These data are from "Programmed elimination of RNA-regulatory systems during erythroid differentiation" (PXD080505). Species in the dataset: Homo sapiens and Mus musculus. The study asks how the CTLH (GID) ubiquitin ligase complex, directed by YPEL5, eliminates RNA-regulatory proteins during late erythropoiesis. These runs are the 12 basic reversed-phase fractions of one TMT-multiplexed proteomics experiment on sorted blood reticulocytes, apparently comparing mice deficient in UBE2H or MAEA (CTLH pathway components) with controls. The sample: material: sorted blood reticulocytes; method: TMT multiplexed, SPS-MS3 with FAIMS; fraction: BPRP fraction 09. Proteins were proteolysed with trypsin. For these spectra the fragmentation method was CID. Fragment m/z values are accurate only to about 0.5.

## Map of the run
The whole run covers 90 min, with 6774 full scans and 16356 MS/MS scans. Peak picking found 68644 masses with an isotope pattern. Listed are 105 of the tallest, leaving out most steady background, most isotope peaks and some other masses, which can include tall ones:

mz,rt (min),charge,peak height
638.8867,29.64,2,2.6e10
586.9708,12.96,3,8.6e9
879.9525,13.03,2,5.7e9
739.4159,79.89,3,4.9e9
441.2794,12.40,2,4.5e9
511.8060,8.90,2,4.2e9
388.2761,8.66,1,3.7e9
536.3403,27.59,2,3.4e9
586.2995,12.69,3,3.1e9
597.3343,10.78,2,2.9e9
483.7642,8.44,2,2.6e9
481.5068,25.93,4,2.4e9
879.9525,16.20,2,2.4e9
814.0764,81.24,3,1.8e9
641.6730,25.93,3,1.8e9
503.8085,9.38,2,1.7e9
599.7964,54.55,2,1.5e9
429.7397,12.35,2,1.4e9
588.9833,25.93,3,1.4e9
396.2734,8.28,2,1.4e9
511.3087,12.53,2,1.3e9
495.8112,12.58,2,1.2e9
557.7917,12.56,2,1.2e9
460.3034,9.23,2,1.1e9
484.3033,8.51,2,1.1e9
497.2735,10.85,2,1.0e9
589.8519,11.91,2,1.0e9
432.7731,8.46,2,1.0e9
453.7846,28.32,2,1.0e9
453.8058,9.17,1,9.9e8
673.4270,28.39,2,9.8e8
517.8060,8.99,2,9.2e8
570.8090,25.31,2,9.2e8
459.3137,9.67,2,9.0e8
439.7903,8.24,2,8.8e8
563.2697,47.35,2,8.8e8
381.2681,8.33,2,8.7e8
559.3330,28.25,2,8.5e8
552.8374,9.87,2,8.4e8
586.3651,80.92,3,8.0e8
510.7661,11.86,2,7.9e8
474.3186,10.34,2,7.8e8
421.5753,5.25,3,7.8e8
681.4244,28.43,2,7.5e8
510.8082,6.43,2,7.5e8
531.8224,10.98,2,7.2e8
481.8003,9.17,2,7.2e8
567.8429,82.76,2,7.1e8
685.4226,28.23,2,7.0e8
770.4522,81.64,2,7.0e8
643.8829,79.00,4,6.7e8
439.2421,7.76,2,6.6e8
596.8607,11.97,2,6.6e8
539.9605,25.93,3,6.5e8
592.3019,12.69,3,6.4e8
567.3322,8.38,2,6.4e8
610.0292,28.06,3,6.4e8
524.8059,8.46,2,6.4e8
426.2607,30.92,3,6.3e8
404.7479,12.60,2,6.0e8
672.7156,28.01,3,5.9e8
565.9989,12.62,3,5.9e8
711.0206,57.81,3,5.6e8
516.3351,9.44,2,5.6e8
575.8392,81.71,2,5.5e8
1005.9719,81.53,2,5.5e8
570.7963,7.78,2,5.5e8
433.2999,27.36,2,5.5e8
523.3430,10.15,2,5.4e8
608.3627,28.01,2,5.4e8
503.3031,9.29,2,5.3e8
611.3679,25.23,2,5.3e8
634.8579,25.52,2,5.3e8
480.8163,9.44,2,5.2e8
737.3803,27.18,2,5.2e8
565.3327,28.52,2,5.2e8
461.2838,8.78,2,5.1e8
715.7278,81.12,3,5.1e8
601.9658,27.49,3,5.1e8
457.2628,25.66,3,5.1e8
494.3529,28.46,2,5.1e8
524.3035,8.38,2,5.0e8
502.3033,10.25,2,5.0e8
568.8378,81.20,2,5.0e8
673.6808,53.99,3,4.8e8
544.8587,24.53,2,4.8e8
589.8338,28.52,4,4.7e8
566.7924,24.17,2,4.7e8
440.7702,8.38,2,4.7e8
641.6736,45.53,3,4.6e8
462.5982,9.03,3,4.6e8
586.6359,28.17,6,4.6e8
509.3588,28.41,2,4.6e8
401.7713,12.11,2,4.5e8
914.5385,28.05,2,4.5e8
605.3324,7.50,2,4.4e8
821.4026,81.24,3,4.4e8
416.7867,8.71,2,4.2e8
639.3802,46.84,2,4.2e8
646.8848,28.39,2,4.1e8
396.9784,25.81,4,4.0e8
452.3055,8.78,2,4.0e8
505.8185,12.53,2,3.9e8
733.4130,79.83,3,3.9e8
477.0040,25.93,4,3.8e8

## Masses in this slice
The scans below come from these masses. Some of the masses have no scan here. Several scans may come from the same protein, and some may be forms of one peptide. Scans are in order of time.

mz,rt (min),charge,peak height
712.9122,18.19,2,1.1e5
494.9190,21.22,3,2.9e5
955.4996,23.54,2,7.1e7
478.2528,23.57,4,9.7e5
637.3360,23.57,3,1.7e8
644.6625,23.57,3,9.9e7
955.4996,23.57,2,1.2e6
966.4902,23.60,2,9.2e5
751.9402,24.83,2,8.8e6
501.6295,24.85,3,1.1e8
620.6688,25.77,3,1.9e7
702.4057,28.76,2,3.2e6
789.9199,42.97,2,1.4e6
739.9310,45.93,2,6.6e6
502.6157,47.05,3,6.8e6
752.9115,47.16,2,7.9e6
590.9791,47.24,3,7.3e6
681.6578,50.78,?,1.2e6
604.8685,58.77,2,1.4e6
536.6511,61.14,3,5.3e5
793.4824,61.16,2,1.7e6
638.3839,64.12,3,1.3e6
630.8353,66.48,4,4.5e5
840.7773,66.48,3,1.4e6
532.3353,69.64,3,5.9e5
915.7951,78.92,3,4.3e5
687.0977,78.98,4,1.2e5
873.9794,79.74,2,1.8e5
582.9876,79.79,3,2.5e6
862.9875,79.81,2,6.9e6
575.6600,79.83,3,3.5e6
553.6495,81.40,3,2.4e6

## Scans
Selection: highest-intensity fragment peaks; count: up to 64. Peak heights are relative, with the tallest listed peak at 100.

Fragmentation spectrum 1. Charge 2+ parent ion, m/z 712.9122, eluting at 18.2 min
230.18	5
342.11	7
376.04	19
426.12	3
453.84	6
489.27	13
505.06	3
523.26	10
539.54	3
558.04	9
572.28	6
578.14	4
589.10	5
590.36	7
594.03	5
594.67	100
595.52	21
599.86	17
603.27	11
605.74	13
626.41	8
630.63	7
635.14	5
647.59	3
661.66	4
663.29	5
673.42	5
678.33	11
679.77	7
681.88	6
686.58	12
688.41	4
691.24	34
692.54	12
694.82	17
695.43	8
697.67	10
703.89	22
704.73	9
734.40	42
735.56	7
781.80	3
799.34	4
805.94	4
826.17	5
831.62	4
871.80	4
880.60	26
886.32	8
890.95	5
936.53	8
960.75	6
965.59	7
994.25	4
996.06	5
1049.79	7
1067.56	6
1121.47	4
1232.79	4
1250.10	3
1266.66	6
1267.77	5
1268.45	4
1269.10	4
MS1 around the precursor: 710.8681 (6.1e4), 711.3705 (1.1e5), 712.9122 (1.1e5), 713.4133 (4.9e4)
Ions assigned:
m/z 734.40: y4
m/z 691.24: b5
m/z 703.89: precursor-H2O++
m/z 376.04: y1
m/z 489.27: b3
m/z 523.26: y2
m/z 936.53: y6
m/z 735.56: y4 isotope
m/z 590.36: b4
m/z 572.28: b4-H2O
m/z 663.29: a5
m/z 673.42: b5-H2O
Peptide candidates:
* [+229.1629]-TSATTPNFK[+229.1629] [95%]
From: Nucleolar and spindle-associated protein 1 (Nusap1, Q9ERH4)

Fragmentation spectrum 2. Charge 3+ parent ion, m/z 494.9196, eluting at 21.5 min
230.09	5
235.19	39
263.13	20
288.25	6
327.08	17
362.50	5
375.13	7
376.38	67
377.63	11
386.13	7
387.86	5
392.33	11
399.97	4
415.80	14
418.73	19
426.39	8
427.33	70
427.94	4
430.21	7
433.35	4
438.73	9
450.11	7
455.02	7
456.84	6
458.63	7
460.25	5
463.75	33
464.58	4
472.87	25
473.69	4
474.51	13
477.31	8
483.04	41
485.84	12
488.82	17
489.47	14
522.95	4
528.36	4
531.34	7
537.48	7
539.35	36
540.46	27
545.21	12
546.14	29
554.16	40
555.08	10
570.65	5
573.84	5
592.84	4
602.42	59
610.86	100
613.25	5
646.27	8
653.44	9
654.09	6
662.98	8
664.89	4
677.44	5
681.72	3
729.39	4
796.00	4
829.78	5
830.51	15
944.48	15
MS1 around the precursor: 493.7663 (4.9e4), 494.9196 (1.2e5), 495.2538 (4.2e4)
Ions assigned:
m/z 610.86: y8++
m/z 376.38: y1
m/z 554.16: b9++
m/z 235.19: a2
m/z 539.35: y2
m/z 463.75: b8-H2O++
m/z 472.87: b8++
m/z 263.13: b2
m/z 944.48: b8
m/z 830.51: b7
m/z 415.80: b7++
m/z 545.21: b9-H2O++
m/z 392.33: b3
m/z 653.44: y3
m/z 729.39: b6
Peptide candidates:
* DFESHITNYK[+229.1629] [98%]
From: Eukaryotic translation initiation factor 3 subunit C (Eif3c, Q8R1B4)

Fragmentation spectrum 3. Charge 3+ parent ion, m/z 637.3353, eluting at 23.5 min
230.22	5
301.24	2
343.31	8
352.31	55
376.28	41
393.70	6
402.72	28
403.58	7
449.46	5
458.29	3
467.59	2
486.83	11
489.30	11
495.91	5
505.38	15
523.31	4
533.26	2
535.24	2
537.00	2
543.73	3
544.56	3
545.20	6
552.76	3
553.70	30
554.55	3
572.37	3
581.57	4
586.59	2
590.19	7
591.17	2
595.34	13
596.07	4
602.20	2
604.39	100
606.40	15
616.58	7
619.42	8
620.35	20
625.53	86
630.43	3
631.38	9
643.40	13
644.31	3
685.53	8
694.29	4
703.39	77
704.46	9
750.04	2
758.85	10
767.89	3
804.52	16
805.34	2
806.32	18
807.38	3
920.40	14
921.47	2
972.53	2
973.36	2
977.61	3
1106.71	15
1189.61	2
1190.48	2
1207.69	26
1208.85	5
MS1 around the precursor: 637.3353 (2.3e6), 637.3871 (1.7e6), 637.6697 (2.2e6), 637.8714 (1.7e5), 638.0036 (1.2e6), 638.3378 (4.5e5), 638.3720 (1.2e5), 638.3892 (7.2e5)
Ions assigned:
m/z 604.39: b9++
m/z 625.53: y9-H2O++ or b4-H2O
m/z 703.39: y4 or b11++
m/z 352.31: y4++
m/z 376.28: y1
m/z 553.70: b8++
m/z 402.72: y5++
m/z 1207.69: b9
m/z 806.32: b5
m/z 804.52: y5
m/z 1106.71: b8
m/z 505.38: y2
m/z 606.40: y3
m/z 920.40: b6
m/z 595.34: b9-H2O++
m/z 643.40: b4
m/z 489.30: b7++
m/z 486.83: y7-H2O++
m/z 758.85: b12-H2O++
m/z 631.38: precursor-H2O+++
m/z 685.53: y4-H2O
m/z 1208.85: b9 isotope
m/z 495.91: y7++
m/z 458.29: b2
m/z 977.61: b7
m/z 572.37: b3
m/z 644.31: b4 isotope
m/z 807.38: b5 isotope
m/z 767.89: b12++
m/z 552.76: y8++
m/z 805.34: y5 isotope
m/z 1189.61: b9-H2O
m/z 972.53: y7-H2O
m/z 921.47: b6 isotope
m/z 1190.48: b9-H2O isotope
m/z 973.36: y7-H2O isotope
Peptide candidates:
* [+229.1629]-DINAYNGETPTEK[+229.1629] [99%]
From: Peroxiredoxin-6 (Prdx6, O08709)

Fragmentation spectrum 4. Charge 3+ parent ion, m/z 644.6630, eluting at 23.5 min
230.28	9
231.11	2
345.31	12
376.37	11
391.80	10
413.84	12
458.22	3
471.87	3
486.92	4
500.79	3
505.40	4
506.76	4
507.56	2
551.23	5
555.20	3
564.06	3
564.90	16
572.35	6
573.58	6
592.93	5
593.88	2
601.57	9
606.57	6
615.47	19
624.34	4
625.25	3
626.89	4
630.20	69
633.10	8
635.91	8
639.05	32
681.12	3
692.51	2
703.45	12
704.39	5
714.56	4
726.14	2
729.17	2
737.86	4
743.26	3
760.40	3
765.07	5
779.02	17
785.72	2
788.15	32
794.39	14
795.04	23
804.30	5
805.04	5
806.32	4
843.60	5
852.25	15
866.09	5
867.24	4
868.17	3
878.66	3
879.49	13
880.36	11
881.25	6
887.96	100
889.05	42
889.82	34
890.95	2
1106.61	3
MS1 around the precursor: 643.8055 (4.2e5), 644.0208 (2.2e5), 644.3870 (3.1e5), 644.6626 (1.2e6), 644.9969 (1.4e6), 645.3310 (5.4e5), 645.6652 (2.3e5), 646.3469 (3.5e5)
Against scan 3, this peptide measures about 21.98 Da heavier. The peaks in common include scan 3's b2, b3, y1 and y2. Shifted by that mass, divided by the ion's charge: that scan's b8++ to 564.90, b12++ to 779.02, y7++ to 506.76, y8++ to 564.06.
Ions assigned:
m/z 639.05: precursor-H2O+++
m/z 615.47: b9++ or a4
m/z 779.02: b12++
m/z 564.90: b8++
m/z 794.39: y12++
m/z 345.31: b1
m/z 703.45: y4
m/z 376.37: y1
m/z 572.35: b3
m/z 704.39: y4 isotope
m/z 714.56: b11++
m/z 506.76: y7++
m/z 505.40: y2
m/z 737.86: y11++
m/z 458.22: b2
m/z 564.06: y8++
m/z 681.12: y10++
Peptide candidates:
* [+229.1629]-DINAYNGETPTEK[+229.1629] plus a sodium ion in place of a proton (+21.982 Da), site not determined [90%]
From: Peroxiredoxin-6 (Prdx6, O08709)

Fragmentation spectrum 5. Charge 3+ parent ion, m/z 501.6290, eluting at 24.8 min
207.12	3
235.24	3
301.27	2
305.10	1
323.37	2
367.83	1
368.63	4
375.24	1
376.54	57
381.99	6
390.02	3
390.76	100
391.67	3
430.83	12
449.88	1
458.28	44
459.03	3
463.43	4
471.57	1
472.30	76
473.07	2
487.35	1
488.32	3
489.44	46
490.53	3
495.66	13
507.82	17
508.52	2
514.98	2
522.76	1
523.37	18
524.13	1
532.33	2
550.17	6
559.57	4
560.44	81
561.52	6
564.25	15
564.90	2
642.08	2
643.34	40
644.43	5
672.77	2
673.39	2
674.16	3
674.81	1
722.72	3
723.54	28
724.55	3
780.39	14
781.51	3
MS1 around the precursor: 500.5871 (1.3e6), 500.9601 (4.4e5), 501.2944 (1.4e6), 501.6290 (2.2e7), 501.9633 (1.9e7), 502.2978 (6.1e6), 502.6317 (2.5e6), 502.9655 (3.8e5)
Ions assigned:
m/z 390.76: b5++
m/z 560.44: y3
m/z 472.30: b6++
m/z 489.44: y2
m/z 458.28: b2
m/z 643.34: b4
m/z 723.54: y4
m/z 523.37: y7++
m/z 507.82: b7++
m/z 564.25: b8++
m/z 780.39: b5
m/z 495.66: precursor-H2O+++
m/z 430.83: y5++
m/z 561.52: y3 isotope
m/z 644.43: b4 isotope
m/z 724.55: y4 isotope
m/z 490.53: y2 isotope
m/z 781.51: b5 isotope
Peptide candidates:
* [+229.1629]-LDGQHYAIK[+229.1629] [99%]
From: Eukaryotic translation initiation factor 2-alpha kinase 1 (Eif2ak1, Q9Z2R9)

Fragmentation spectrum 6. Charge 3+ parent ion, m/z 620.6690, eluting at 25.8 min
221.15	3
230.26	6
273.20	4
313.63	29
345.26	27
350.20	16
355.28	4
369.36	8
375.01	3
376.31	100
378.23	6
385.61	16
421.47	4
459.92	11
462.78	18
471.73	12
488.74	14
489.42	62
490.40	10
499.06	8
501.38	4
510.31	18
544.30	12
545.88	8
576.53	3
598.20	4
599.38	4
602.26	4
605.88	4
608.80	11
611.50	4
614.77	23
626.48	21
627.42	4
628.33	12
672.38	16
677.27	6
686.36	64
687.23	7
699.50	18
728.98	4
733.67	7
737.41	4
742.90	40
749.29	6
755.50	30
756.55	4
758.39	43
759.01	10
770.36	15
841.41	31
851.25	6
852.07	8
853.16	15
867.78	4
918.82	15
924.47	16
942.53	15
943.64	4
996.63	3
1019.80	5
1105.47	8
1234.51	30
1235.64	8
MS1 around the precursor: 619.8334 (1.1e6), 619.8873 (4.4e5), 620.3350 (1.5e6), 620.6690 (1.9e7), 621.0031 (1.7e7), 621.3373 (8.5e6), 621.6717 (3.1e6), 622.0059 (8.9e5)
Ions assigned:
m/z 376.31: y1
m/z 686.36: b11++
m/z 489.42: y2
m/z 758.39: y12++
m/z 742.90: b12++
m/z 841.41: b7
m/z 755.50: y4
m/z 1234.51: b10
m/z 345.26: b1
m/z 614.77: precursor-H2O+++
m/z 626.48: y3
m/z 510.31: y6++
m/z 699.50: b5
m/z 462.78: b8-H2O++
m/z 350.20: b5++
m/z 924.47: b8-H2O
m/z 672.38: y10-H2O++
m/z 385.61: b6++
m/z 770.36: b6
m/z 942.53: b8
m/z 471.73: b8++
m/z 628.33: b4
m/z 544.30: b9-H2O++
m/z 608.80: b10-H2O++
m/z 459.92: y5++
m/z 490.40: y2 isotope
m/z 1105.47: b9
m/z 545.88: y7++
m/z 1235.64: b10 isotope
m/z 378.23: y4++
m/z 737.41: y4-H2O
m/z 943.64: b8 isotope
m/z 501.38: y6-H2O++
m/z 756.55: y4 isotope
m/z 627.42: y3 isotope
m/z 421.47: b7++
Peptide candidates:
* [+229.1629]-DPGEAAATYEHIK[+229.1629] [99%]
From: Dehydrogenase/reductase SDR family member 11 (Dhrs11, Q3U0B3)

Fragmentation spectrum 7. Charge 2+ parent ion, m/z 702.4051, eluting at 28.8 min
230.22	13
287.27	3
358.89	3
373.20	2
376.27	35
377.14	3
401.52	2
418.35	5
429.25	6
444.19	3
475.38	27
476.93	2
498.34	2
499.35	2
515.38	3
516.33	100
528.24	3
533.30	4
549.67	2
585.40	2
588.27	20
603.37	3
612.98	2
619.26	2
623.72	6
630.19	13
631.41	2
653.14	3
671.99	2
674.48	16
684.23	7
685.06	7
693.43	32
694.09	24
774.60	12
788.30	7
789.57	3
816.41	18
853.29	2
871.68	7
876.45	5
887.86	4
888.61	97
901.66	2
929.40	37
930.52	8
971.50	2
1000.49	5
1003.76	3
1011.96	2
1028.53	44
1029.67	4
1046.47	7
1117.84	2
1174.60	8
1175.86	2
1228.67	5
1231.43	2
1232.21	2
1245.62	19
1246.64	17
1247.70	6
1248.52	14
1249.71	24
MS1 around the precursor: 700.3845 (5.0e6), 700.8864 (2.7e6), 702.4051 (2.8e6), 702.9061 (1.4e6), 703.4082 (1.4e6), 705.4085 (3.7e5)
Ions assigned:
m/z 516.33: b3
m/z 888.61: y5
m/z 1028.53: b7
m/z 929.40: b6
m/z 376.27: y1
m/z 693.43: precursor-H2O++
m/z 475.38: y2
m/z 588.27: y3
m/z 816.41: b5
m/z 630.19: b4
m/z 774.60: y4
m/z 930.52: b6 isotope
m/z 871.68: y5-NH3
m/z 1029.67: b7 isotope
m/z 1003.76: y6
m/z 287.27: b1
m/z 377.14: y1 isotope
m/z 499.35: b3-NH3
m/z 373.20: a2
m/z 498.34: b3-H2O
Peptide candidates:
* [+229.1629]-GNDNWLVK[+229.1629] [99%]
From: Phosphatidylinositol 4-kinase type 2-beta (Pi4k2b, Q8CBQ5)

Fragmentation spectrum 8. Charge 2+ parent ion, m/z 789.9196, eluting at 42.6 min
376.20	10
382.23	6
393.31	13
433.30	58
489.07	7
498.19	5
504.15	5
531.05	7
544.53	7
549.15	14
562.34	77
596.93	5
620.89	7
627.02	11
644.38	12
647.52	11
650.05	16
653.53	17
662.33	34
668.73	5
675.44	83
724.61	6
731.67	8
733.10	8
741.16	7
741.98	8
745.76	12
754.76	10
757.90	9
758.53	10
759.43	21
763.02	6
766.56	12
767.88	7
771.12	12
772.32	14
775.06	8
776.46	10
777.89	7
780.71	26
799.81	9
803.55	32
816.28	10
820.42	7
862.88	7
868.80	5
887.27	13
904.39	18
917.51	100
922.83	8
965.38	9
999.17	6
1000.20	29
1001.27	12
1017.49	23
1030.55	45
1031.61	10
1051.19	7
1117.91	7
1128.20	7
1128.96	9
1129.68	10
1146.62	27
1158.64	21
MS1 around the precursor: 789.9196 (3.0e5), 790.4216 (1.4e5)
Ions assigned:
m/z 917.51: y6
m/z 675.44: y4
m/z 562.34: y3
m/z 433.30: y2
m/z 1030.55: y7
m/z 662.33: b6
m/z 803.55: y5
m/z 1146.62: b10
m/z 1017.49: b9
m/z 1158.64: y8
m/z 904.39: b8
m/z 653.53: y9++
m/z 549.15: b5
m/z 644.38: b6-H2O or y9-H2O++
m/z 1031.61: y7 isotope
m/z 776.46: b7
m/z 376.20: y1
Peptide candidates:
* GTDFQLNQLEGK[+229.1629] [99%]
From: Serotransferrin (Tf, Q921I1)

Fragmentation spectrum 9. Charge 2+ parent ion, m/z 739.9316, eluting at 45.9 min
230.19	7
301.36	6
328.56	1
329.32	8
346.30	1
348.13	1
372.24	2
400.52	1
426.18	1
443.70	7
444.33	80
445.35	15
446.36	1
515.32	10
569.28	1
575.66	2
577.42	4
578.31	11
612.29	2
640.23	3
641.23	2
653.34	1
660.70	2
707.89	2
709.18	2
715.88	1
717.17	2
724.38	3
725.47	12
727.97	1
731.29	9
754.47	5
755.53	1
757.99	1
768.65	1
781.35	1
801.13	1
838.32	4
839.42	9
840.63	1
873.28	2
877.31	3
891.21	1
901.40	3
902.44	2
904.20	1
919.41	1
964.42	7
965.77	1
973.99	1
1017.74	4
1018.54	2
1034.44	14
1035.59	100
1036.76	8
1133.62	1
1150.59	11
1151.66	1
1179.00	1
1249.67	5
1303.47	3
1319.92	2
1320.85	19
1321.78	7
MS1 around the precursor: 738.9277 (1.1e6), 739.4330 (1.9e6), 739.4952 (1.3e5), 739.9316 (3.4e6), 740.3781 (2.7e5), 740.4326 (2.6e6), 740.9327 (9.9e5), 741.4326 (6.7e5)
Ions assigned:
m/z 1035.59: b7
m/z 444.33: y4
m/z 445.35: y4 isotope
m/z 1150.59: y10
m/z 839.42: b5
m/z 1036.76: b7 isotope
m/z 329.32: b1
m/z 301.36: a1
m/z 724.38: b4
m/z 1151.66: y10 isotope
Peptide candidates:
* [+229.1629]-VFFTDVPVIGR [60%]
From: Solute carrier family 35 member E2B (SLC35E2B, P0CK96, Homo sapiens), if the peptide is right

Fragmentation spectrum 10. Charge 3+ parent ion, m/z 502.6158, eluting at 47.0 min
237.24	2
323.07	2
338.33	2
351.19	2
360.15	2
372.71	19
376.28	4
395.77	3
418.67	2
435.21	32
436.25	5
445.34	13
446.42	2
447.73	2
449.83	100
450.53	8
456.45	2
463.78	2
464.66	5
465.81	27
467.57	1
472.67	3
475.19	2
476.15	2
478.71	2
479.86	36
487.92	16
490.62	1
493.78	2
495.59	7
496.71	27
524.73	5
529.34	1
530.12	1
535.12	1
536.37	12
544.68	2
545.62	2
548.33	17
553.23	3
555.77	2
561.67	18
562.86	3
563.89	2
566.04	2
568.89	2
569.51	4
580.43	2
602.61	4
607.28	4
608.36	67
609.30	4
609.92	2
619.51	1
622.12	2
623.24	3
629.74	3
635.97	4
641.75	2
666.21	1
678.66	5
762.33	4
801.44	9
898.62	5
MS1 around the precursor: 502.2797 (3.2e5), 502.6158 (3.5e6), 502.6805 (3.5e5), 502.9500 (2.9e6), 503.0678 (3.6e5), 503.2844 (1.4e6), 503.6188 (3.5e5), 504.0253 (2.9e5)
Ions assigned:
m/z 449.83: y8++
m/z 608.36: b4
m/z 479.86: b8++
m/z 435.21: y3
m/z 496.71: precursor-H2O+++
m/z 372.71: y6++ or b6-H2O++
m/z 548.33: y4
m/z 445.34: b3
m/z 536.37: b9++
m/z 801.44: y7
m/z 436.25: y3 isotope
m/z 898.62: y8
m/z 609.30: b4 isotope
m/z 762.33: b6
m/z 446.42: b3 isotope
Peptide candidates:
* [+229.1629]-SAGYPGT[-18.0106]LIPYR [80%]
From: Dehydrogenase/reductase SDR family member 11 (Dhrs11, Q3U0B3), if the peptide is right

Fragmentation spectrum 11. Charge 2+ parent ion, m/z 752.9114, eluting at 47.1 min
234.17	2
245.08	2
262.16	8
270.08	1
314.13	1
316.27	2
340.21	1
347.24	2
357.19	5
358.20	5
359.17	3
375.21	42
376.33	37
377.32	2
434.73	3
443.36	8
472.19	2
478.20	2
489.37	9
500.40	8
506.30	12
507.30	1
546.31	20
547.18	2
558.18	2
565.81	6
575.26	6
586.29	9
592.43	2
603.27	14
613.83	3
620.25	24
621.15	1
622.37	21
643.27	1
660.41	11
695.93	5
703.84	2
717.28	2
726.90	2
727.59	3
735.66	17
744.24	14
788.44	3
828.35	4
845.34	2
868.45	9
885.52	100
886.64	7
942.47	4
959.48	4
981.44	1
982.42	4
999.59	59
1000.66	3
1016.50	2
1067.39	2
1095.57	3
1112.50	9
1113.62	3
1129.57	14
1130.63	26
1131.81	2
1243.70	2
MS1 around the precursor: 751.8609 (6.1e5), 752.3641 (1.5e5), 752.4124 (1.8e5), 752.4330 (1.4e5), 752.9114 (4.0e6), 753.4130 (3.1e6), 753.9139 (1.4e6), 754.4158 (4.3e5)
Ions assigned:
m/z 885.52: y6
m/z 999.59: y7
m/z 375.21: b3
m/z 376.33: y1
m/z 1130.63: y8
m/z 620.25: b5
m/z 622.37: y9++
m/z 546.31: y3
m/z 1129.57: b10
m/z 603.27: b5-NH3
m/z 744.24: precursor-H2O++
m/z 506.30: b4
m/z 660.41: y4
m/z 1112.50: b10-NH3
m/z 489.37: y2
m/z 868.45: y6-NH3
m/z 443.36: y6++
m/z 262.16: b2
m/z 500.40: y7++
m/z 886.64: y6 isotope
m/z 565.81: y8++
m/z 357.19: b3-H2O
m/z 695.93: y10++
m/z 959.48: b8
m/z 828.35: b7-NH3
m/z 942.47: b8-NH3
m/z 1000.66: y7 isotope
m/z 788.44: y5
m/z 845.34: b7
m/z 1243.70: y9
m/z 547.18: y3 isotope
m/z 245.08: b2-NH3
m/z 347.24: a3
m/z 717.28: b6
m/z 377.32: y1 isotope
m/z 1016.50: b9
m/z 234.17: a2
m/z 1131.81: y8 isotope
m/z 621.15: b5 isotope
m/z 507.30: b4 isotope
Peptide candidates:
* NFLMNPQNGLK[+229.1629] [99%]
From: Ubiquitin-like domain-containing CTD phosphatase 1 (Ublcp1, Q8BGR9)

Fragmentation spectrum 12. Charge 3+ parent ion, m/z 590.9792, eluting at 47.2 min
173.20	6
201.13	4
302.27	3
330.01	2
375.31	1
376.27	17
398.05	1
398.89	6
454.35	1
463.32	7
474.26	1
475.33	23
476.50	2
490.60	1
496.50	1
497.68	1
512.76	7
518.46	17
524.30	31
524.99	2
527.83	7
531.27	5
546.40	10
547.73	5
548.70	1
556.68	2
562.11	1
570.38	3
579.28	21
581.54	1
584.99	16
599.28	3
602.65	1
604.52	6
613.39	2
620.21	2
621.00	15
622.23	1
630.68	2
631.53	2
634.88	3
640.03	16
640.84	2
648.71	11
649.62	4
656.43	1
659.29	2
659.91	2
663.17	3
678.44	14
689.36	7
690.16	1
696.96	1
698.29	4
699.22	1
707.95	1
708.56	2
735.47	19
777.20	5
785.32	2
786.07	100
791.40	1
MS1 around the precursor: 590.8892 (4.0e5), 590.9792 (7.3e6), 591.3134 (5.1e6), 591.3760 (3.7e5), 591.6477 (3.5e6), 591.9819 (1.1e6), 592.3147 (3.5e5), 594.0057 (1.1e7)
Ions assigned:
m/z 786.07: y11++
m/z 524.30: y11+++
m/z 475.33: y2
m/z 735.47: y10++
m/z 376.27: y1
m/z 640.03: b11-H2O++
m/z 584.99: precursor-H2O+++
m/z 621.00: y8++
m/z 678.44: y9++
m/z 648.71: b11++
m/z 546.40: y3
m/z 527.83: y7++
m/z 463.32: y6++
m/z 398.89: y5++
m/z 173.20: a2
m/z 547.73: b9-H2O++
m/z 531.27: b5
m/z 698.29: b12++
m/z 201.13: b2
m/z 302.27: b3
m/z 476.50: y2 isotope
Peptide candidates:
* SLTNDWEEHLAVK[+229.1629] [99%]
From: Heat shock protein HSP 90-alpha (Hsp90aa1, P07901)

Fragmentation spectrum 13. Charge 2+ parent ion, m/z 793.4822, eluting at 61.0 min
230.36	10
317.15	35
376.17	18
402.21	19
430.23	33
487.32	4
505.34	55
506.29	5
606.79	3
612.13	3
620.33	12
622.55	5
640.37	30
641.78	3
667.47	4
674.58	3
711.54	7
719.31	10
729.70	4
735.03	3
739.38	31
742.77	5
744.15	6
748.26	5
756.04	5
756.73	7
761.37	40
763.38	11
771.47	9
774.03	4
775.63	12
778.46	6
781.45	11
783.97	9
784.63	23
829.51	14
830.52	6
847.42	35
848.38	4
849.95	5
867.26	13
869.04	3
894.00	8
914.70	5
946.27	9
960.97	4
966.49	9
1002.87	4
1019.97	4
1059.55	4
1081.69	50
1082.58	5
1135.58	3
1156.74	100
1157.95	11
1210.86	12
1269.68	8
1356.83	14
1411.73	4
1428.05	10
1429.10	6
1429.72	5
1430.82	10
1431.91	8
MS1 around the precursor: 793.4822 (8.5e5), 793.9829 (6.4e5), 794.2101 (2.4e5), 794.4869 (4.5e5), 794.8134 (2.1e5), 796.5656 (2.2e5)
Ions assigned:
m/z 1156.74: y8
m/z 505.34: y2
m/z 1081.69: b8
m/z 317.15: b1
m/z 847.42: y5
m/z 430.23: b2
m/z 739.38: b5
m/z 640.37: b4
m/z 784.63: precursor-H2O++
m/z 402.21: a2
m/z 376.17: y1
m/z 829.51: y5-H2O
m/z 867.26: b6
m/z 620.33: y3
m/z 1210.86: b9
m/z 719.31: y4
m/z 946.27: y6
m/z 966.49: b7
m/z 1269.68: y9
m/z 711.54: a5
m/z 622.55: b4-H2O
m/z 1082.58: b8 isotope
m/z 506.29: y2 isotope
m/z 1059.55: y7
m/z 848.38: y5 isotope
m/z 487.32: y2-H2O
Peptide candidates:
* [+229.1629]-SLPLVQVDEK[+229.1629] [99%]
From: La-related protein 4B (Larp4b, Q6A0A2)

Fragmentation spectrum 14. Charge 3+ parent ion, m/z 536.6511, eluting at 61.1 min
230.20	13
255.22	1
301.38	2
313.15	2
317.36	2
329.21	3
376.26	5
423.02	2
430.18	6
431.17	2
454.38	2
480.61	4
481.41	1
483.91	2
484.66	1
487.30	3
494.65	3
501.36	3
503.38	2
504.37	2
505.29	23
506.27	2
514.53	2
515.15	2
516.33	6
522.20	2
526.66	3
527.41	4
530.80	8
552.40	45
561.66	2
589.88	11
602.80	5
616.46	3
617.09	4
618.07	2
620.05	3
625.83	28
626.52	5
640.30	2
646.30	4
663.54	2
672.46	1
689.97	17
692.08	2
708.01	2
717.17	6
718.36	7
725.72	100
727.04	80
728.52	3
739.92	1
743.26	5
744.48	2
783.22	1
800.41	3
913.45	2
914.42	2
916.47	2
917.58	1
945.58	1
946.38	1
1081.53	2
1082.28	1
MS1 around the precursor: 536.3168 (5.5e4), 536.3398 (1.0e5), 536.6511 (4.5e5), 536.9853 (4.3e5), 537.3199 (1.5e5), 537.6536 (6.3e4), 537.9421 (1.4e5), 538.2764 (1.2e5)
Ions assigned:
m/z 552.40: b8++
m/z 505.29: y2
m/z 589.88: y8++
m/z 530.80: precursor-H2O+++
m/z 430.18: b2
m/z 376.26: y1
m/z 646.30: y9++
m/z 617.09: b9++
m/z 527.41: b3
m/z 487.30: y2-H2O
m/z 506.27: y2 isotope
m/z 431.17: b2 isotope
Peptide candidates:
* [+229.1629]-SLPLVQVDEK[+229.1629] and a sodium ion in place of a proton (+21.982 Da), position not fixed by the fragments [40%]
From: La-related protein 4B (Larp4b, Q6A0A2), if the peptide is right

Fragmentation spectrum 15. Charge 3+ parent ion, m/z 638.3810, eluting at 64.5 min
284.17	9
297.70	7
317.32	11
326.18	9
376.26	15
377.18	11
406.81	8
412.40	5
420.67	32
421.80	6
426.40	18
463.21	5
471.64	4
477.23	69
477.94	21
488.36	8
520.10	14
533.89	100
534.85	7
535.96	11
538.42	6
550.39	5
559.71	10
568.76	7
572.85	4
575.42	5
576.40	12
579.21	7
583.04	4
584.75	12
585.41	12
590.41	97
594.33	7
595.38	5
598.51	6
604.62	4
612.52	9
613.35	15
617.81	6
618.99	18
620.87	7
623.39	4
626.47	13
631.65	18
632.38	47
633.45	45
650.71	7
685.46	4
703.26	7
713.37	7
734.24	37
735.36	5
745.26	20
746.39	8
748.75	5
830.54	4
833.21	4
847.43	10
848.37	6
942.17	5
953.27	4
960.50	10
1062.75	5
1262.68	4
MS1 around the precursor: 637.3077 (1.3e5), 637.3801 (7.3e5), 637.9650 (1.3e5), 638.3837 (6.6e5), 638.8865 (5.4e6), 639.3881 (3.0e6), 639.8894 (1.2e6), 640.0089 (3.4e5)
Ions assigned:
m/z 533.89: b8++
m/z 590.41: b9++
m/z 477.23: b7++
m/z 632.38: precursor-H2O+++
m/z 734.24: y4
m/z 420.67: b6++
m/z 376.26: y1
m/z 317.32: y3++
m/z 535.96: y2
m/z 960.50: y6
m/z 847.43: y5
m/z 703.26: b5
m/z 848.37: y5 isotope
m/z 735.36: y4 isotope
m/z 1262.68: b10-H2O
Peptide candidates:
* [+229.1629]-VLSSSHLLLTPC[+57.0215]K[+229.1629] [99%]
From: Protein misato homolog 1 (Msto1, Q2YDW2)

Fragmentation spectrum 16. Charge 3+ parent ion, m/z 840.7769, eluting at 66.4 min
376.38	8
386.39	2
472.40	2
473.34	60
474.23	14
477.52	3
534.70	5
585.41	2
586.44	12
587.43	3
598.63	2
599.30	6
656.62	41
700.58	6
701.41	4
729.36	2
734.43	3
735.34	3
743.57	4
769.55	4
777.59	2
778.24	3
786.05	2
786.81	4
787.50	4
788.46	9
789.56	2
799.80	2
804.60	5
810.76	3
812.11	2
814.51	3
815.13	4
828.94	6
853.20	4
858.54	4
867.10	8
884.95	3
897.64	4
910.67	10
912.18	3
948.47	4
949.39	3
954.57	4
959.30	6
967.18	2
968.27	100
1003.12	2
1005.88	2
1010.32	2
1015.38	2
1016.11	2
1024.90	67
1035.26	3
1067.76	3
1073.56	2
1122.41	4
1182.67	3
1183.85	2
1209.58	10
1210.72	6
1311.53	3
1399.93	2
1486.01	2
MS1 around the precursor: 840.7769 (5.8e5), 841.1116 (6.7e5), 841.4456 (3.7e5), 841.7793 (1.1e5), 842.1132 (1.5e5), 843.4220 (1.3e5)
Ions assigned:
m/z 968.27: b15++
m/z 1024.90: b16++
m/z 473.34: y2
m/z 656.62: b9++
m/z 474.23: y2 isotope
m/z 586.44: y3
m/z 910.67: b14++
m/z 1209.58: y9
m/z 788.46: y5
m/z 376.38: y1
m/z 867.10: b13++
m/z 1210.72: y9 isotope
m/z 743.57: b11++
m/z 786.81: b12++
m/z 948.47: y6
m/z 954.57: b6
m/z 1122.41: y8
m/z 587.43: y3 isotope
m/z 1067.76: b7
m/z 789.56: y5 isotope
m/z 386.39: b1
Peptide candidates:
* [+229.1629]-RPTLAWLEDSSSC[+57.0215]SDIPK[+229.1629] [99%]
From: Dual E2 ubiquitin-conjugating enzyme/E3 ubiquitin-protein ligase BIRC6 (Birc6, O88738)

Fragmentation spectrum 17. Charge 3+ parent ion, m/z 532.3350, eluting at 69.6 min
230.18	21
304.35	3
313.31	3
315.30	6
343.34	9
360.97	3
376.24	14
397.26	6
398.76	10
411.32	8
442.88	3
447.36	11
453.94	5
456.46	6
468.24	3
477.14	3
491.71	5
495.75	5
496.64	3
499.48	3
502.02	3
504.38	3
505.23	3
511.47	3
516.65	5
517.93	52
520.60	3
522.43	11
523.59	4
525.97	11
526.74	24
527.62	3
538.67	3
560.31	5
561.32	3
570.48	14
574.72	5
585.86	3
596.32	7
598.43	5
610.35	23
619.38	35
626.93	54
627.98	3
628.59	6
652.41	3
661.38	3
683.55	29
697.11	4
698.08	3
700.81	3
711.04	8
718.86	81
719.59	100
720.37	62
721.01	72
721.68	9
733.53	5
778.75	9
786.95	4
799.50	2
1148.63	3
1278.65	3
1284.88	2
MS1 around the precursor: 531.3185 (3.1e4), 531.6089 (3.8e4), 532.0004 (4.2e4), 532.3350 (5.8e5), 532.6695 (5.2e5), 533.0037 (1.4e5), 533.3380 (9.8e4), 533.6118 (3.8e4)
Ions assigned: none made
Peptide candidates: unknown

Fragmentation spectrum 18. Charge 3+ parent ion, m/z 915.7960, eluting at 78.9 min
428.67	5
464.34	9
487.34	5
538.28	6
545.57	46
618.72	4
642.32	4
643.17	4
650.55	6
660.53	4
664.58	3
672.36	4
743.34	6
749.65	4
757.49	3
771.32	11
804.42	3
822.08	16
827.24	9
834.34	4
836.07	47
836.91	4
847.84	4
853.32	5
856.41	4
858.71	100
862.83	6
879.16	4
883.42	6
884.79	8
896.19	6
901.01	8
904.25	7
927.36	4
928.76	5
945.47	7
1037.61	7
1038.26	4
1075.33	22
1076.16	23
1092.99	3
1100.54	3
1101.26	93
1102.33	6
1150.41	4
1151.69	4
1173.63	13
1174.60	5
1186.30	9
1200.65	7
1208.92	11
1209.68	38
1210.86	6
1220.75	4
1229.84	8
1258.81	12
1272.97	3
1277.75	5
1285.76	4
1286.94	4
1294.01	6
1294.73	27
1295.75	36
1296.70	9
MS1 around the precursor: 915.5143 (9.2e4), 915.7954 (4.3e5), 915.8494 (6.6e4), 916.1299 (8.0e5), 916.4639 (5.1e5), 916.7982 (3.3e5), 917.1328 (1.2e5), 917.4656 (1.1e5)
Ions assigned:
m/z 1101.26: b20++
m/z 836.07: b14++
m/z 545.57: y5
m/z 1075.33: y11
m/z 1173.63: y23++
m/z 1208.92: y24++
m/z 464.34: b8++
m/z 1186.30: b22++
m/z 827.24: b14-H2O++
m/z 1229.84: b23++
m/z 945.47: y18++
m/z 1037.61: y20++
m/z 743.34: b6
m/z 487.34: b3
m/z 856.41: b7
m/z 672.36: b5
m/z 660.53: y6
m/z 642.32: y6-H2O
m/z 804.42: y8
Peptide candidates:
* [+229.1629]-VASGQALAAFC[+57.0215]LTEPSSGSDVASIR, carrying a sodium ion in place of a proton (+21.982 Da) at an undetermined site [90%]
From: Very long-chain specific acyl-CoA dehydrogenase, mitochondrial (Acadvl, P50544)

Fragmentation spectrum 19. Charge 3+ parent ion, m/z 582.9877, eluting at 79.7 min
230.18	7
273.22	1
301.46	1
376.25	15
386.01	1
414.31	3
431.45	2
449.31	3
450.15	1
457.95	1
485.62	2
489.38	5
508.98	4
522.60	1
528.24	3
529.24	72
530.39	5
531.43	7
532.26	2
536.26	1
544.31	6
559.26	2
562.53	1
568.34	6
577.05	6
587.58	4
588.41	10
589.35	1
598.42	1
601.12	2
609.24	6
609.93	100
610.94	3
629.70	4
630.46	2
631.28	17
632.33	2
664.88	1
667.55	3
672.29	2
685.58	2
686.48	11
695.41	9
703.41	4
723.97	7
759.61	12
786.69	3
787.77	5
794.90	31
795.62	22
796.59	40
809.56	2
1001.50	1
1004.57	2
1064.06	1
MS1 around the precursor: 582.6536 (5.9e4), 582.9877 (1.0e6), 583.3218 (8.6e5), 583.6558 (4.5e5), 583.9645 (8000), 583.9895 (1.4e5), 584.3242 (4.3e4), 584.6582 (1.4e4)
Ions assigned:
m/z 609.93: y8++
m/z 529.24: b3
m/z 376.25: y1
m/z 686.48: b10++
m/z 588.41: y3
m/z 723.97: y10++
m/z 577.05: precursor-H2O+++
m/z 530.39: b3 isotope
m/z 489.38: y2
m/z 629.70: b9++
m/z 667.55: y9++
m/z 414.31: b2
m/z 559.26: y7++
m/z 589.35: y3 isotope
Peptide candidates:
* [+229.1629]-ALDTMNFDVIK[+229.1629] with a sodium ion in place of a proton (+21.982 Da); the site is not settled [90%]
From: Polyadenylate-binding protein 1 (Pabpc1, P29341) (or a close relative)

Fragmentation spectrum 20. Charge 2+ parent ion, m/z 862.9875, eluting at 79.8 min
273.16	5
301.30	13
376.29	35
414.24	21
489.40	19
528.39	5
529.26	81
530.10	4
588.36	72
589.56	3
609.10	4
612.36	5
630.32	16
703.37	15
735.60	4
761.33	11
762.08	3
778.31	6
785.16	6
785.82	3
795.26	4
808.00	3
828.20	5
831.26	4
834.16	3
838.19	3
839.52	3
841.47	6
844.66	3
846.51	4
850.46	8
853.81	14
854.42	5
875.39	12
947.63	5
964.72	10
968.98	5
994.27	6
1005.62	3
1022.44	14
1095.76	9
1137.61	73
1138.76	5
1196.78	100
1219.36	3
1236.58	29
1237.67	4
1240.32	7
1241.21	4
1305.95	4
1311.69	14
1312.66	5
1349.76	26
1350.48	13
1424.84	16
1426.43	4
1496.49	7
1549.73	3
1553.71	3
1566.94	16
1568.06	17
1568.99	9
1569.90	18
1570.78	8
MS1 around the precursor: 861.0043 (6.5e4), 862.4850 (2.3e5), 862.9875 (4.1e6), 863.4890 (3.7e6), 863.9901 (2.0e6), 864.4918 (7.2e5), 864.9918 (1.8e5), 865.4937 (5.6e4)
Relative to scan 19, this peptide measures about 21.98 Da lighter. Shared peaks include that scan's b2, b3, y1, y2 and y3.
Ions assigned:
m/z 1196.78: y8
m/z 529.26: b3
m/z 1137.61: b8
m/z 588.36: y3
m/z 376.29: y1
m/z 1236.58: b9
m/z 1349.76: b10
m/z 414.24: b2
m/z 489.40: y2
m/z 630.32: b4
m/z 1424.84: y10
m/z 703.37: y4
m/z 853.81: precursor-H2O++
m/z 1311.69: y9
m/z 1022.44: b7
m/z 301.30: b1
m/z 875.39: b6
m/z 761.33: b5
m/z 964.72: y6
m/z 1095.76: y7
m/z 850.46: y5
m/z 273.16: a1
m/z 1138.76: b8 isotope
m/z 612.36: b4-H2O
m/z 1312.66: y9 isotope
m/z 947.63: y6-NH3
m/z 530.10: b3 isotope
m/z 1237.67: b9 isotope
m/z 1005.62: b7-NH3
Peptide candidates:
* [+229.1629]-ALDTMNFDVIK[+229.1629] [99%]
From: Polyadenylate-binding protein 1 (Pabpc1, P29341) (or a close relative)

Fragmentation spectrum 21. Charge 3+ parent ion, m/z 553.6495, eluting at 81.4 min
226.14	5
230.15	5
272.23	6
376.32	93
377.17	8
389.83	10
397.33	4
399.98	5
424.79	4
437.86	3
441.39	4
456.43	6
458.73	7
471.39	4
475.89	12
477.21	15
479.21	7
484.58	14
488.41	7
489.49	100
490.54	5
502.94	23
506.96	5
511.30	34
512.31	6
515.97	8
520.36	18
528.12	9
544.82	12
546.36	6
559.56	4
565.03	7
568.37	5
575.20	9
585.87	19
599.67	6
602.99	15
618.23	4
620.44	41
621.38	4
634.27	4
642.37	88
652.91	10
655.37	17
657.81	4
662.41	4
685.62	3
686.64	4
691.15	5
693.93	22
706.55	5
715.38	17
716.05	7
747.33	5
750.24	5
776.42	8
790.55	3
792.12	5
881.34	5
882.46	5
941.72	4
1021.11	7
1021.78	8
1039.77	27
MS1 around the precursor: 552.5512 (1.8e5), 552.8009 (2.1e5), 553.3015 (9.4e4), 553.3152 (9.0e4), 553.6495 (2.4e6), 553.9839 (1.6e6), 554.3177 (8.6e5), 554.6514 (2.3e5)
Ions assigned:
m/z 489.49: y2
m/z 376.32: y1
m/z 642.37: b12++
m/z 620.44: y3
m/z 511.30: b10-H2O++
m/z 502.94: y7++
m/z 585.87: b11++
m/z 520.36: b10++
m/z 715.38: y11++
m/z 655.37: b6
m/z 602.99: y9++
m/z 475.89: b9-H2O++
m/z 389.83: y5++
m/z 377.17: y1 isotope
m/z 546.36: y8++
m/z 230.15: b2
m/z 568.37: b5
m/z 490.54: y2 isotope
m/z 441.39: b8++
m/z 471.39: y2-H2O
m/z 621.38: y3 isotope
Peptide candidates:
* NDPQLSLISAMIK[+229.1629] [99%]
From: Signal transducing adapter molecule 1 (Stam, P70297)

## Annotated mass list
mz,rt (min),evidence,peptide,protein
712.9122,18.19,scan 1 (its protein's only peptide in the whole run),[+229.1629]-TSATTPNFK[+229.1629],Nusap1 (rests on one peptide)
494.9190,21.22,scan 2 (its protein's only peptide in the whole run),DFESHITNYK[+229.1629],Eif3c (rests on one peptide)
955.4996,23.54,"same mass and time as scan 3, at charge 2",[+229.1629]-DINAYNGETPTEK[+229.1629],Prdx6
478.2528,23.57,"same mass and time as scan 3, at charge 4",[+229.1629]-DINAYNGETPTEK[+229.1629],Prdx6
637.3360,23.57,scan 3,[+229.1629]-DINAYNGETPTEK[+229.1629],Prdx6
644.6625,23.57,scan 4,"[+229.1629]-DINAYNGETPTEK[+229.1629], carrying a sodium ion in place of a proton (+21.982 Da) at an undetermined site",Prdx6
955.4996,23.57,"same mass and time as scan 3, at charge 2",[+229.1629]-DINAYNGETPTEK[+229.1629],Prdx6
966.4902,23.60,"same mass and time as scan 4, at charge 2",[+229.1629]-DINAYNGETPTEK[+229.1629] with a sodium ion in place of a proton (+21.982 Da); the site is not settled,Prdx6
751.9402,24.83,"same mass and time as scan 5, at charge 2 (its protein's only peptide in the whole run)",[+229.1629]-LDGQHYAIK[+229.1629],Eif2ak1 (rests on one peptide)
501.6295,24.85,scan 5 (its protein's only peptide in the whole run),[+229.1629]-LDGQHYAIK[+229.1629],Eif2ak1 (rests on one peptide)
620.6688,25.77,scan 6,[+229.1629]-DPGEAAATYEHIK[+229.1629],Dhrs11
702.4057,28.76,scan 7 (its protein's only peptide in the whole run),[+229.1629]-GNDNWLVK[+229.1629],Pi4k2b (rests on one peptide)
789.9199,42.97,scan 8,GTDFQLNQLEGK[+229.1629],Tf
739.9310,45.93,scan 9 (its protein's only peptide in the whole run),[+229.1629]-VFFTDVPVIGR (uncertain),"SLC35E2B, if the peptide is right (rests on one peptide)"
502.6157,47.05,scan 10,[+229.1629]-SAGYPGT[-18.0106]LIPYR (uncertain),"Dhrs11, if the peptide is right"
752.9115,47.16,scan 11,NFLMNPQNGLK[+229.1629],Ublcp1
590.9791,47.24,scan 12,SLTNDWEEHLAVK[+229.1629],Hsp90aa1
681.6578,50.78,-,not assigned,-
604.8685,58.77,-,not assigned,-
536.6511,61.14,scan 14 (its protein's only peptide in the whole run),[+229.1629]-SLPLVQVDEK[+229.1629] with a sodium ion in place of a proton (+21.982 Da) (unlocalised) (only a guess),"Larp4b, if the peptide is right (rests on one peptide)"
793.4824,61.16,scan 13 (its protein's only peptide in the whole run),[+229.1629]-SLPLVQVDEK[+229.1629],Larp4b (rests on one peptide)
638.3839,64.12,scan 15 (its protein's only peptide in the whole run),[+229.1629]-VLSSSHLLLTPC[+57.0215]K[+229.1629],Msto1 (rests on one peptide)
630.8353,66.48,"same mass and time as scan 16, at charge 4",[+229.1629]-RPTLAWLEDSSSC[+57.0215]SDIPK[+229.1629],Birc6
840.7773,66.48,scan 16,[+229.1629]-RPTLAWLEDSSSC[+57.0215]SDIPK[+229.1629],Birc6
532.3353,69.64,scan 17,not assigned,-
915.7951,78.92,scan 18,[+229.1629]-VASGQALAAFC[+57.0215]LTEPSSGSDVASIR with a sodium ion in place of a proton (+21.982 Da) (unlocalised),Acadvl
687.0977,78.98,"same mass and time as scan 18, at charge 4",[+229.1629]-VASGQALAAFC[+57.0215]LTEPSSGSDVASIR + a sodium ion in place of a proton (+21.982 Da) (site open),Acadvl
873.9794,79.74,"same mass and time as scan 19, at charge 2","[+229.1629]-ALDTMNFDVIK[+229.1629] and a sodium ion in place of a proton (+21.982 Da), position not fixed by the fragments",Pabpc1 (or a close relative)
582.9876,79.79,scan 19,[+229.1629]-ALDTMNFDVIK[+229.1629] with a sodium ion in place of a proton (+21.982 Da) (unlocalised),Pabpc1 (or a close relative)
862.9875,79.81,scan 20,[+229.1629]-ALDTMNFDVIK[+229.1629],Pabpc1 (or a close relative)
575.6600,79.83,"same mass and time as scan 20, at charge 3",[+229.1629]-ALDTMNFDVIK[+229.1629],Pabpc1 (or a close relative)
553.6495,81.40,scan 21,NDPQLSLISAMIK[+229.1629],Stam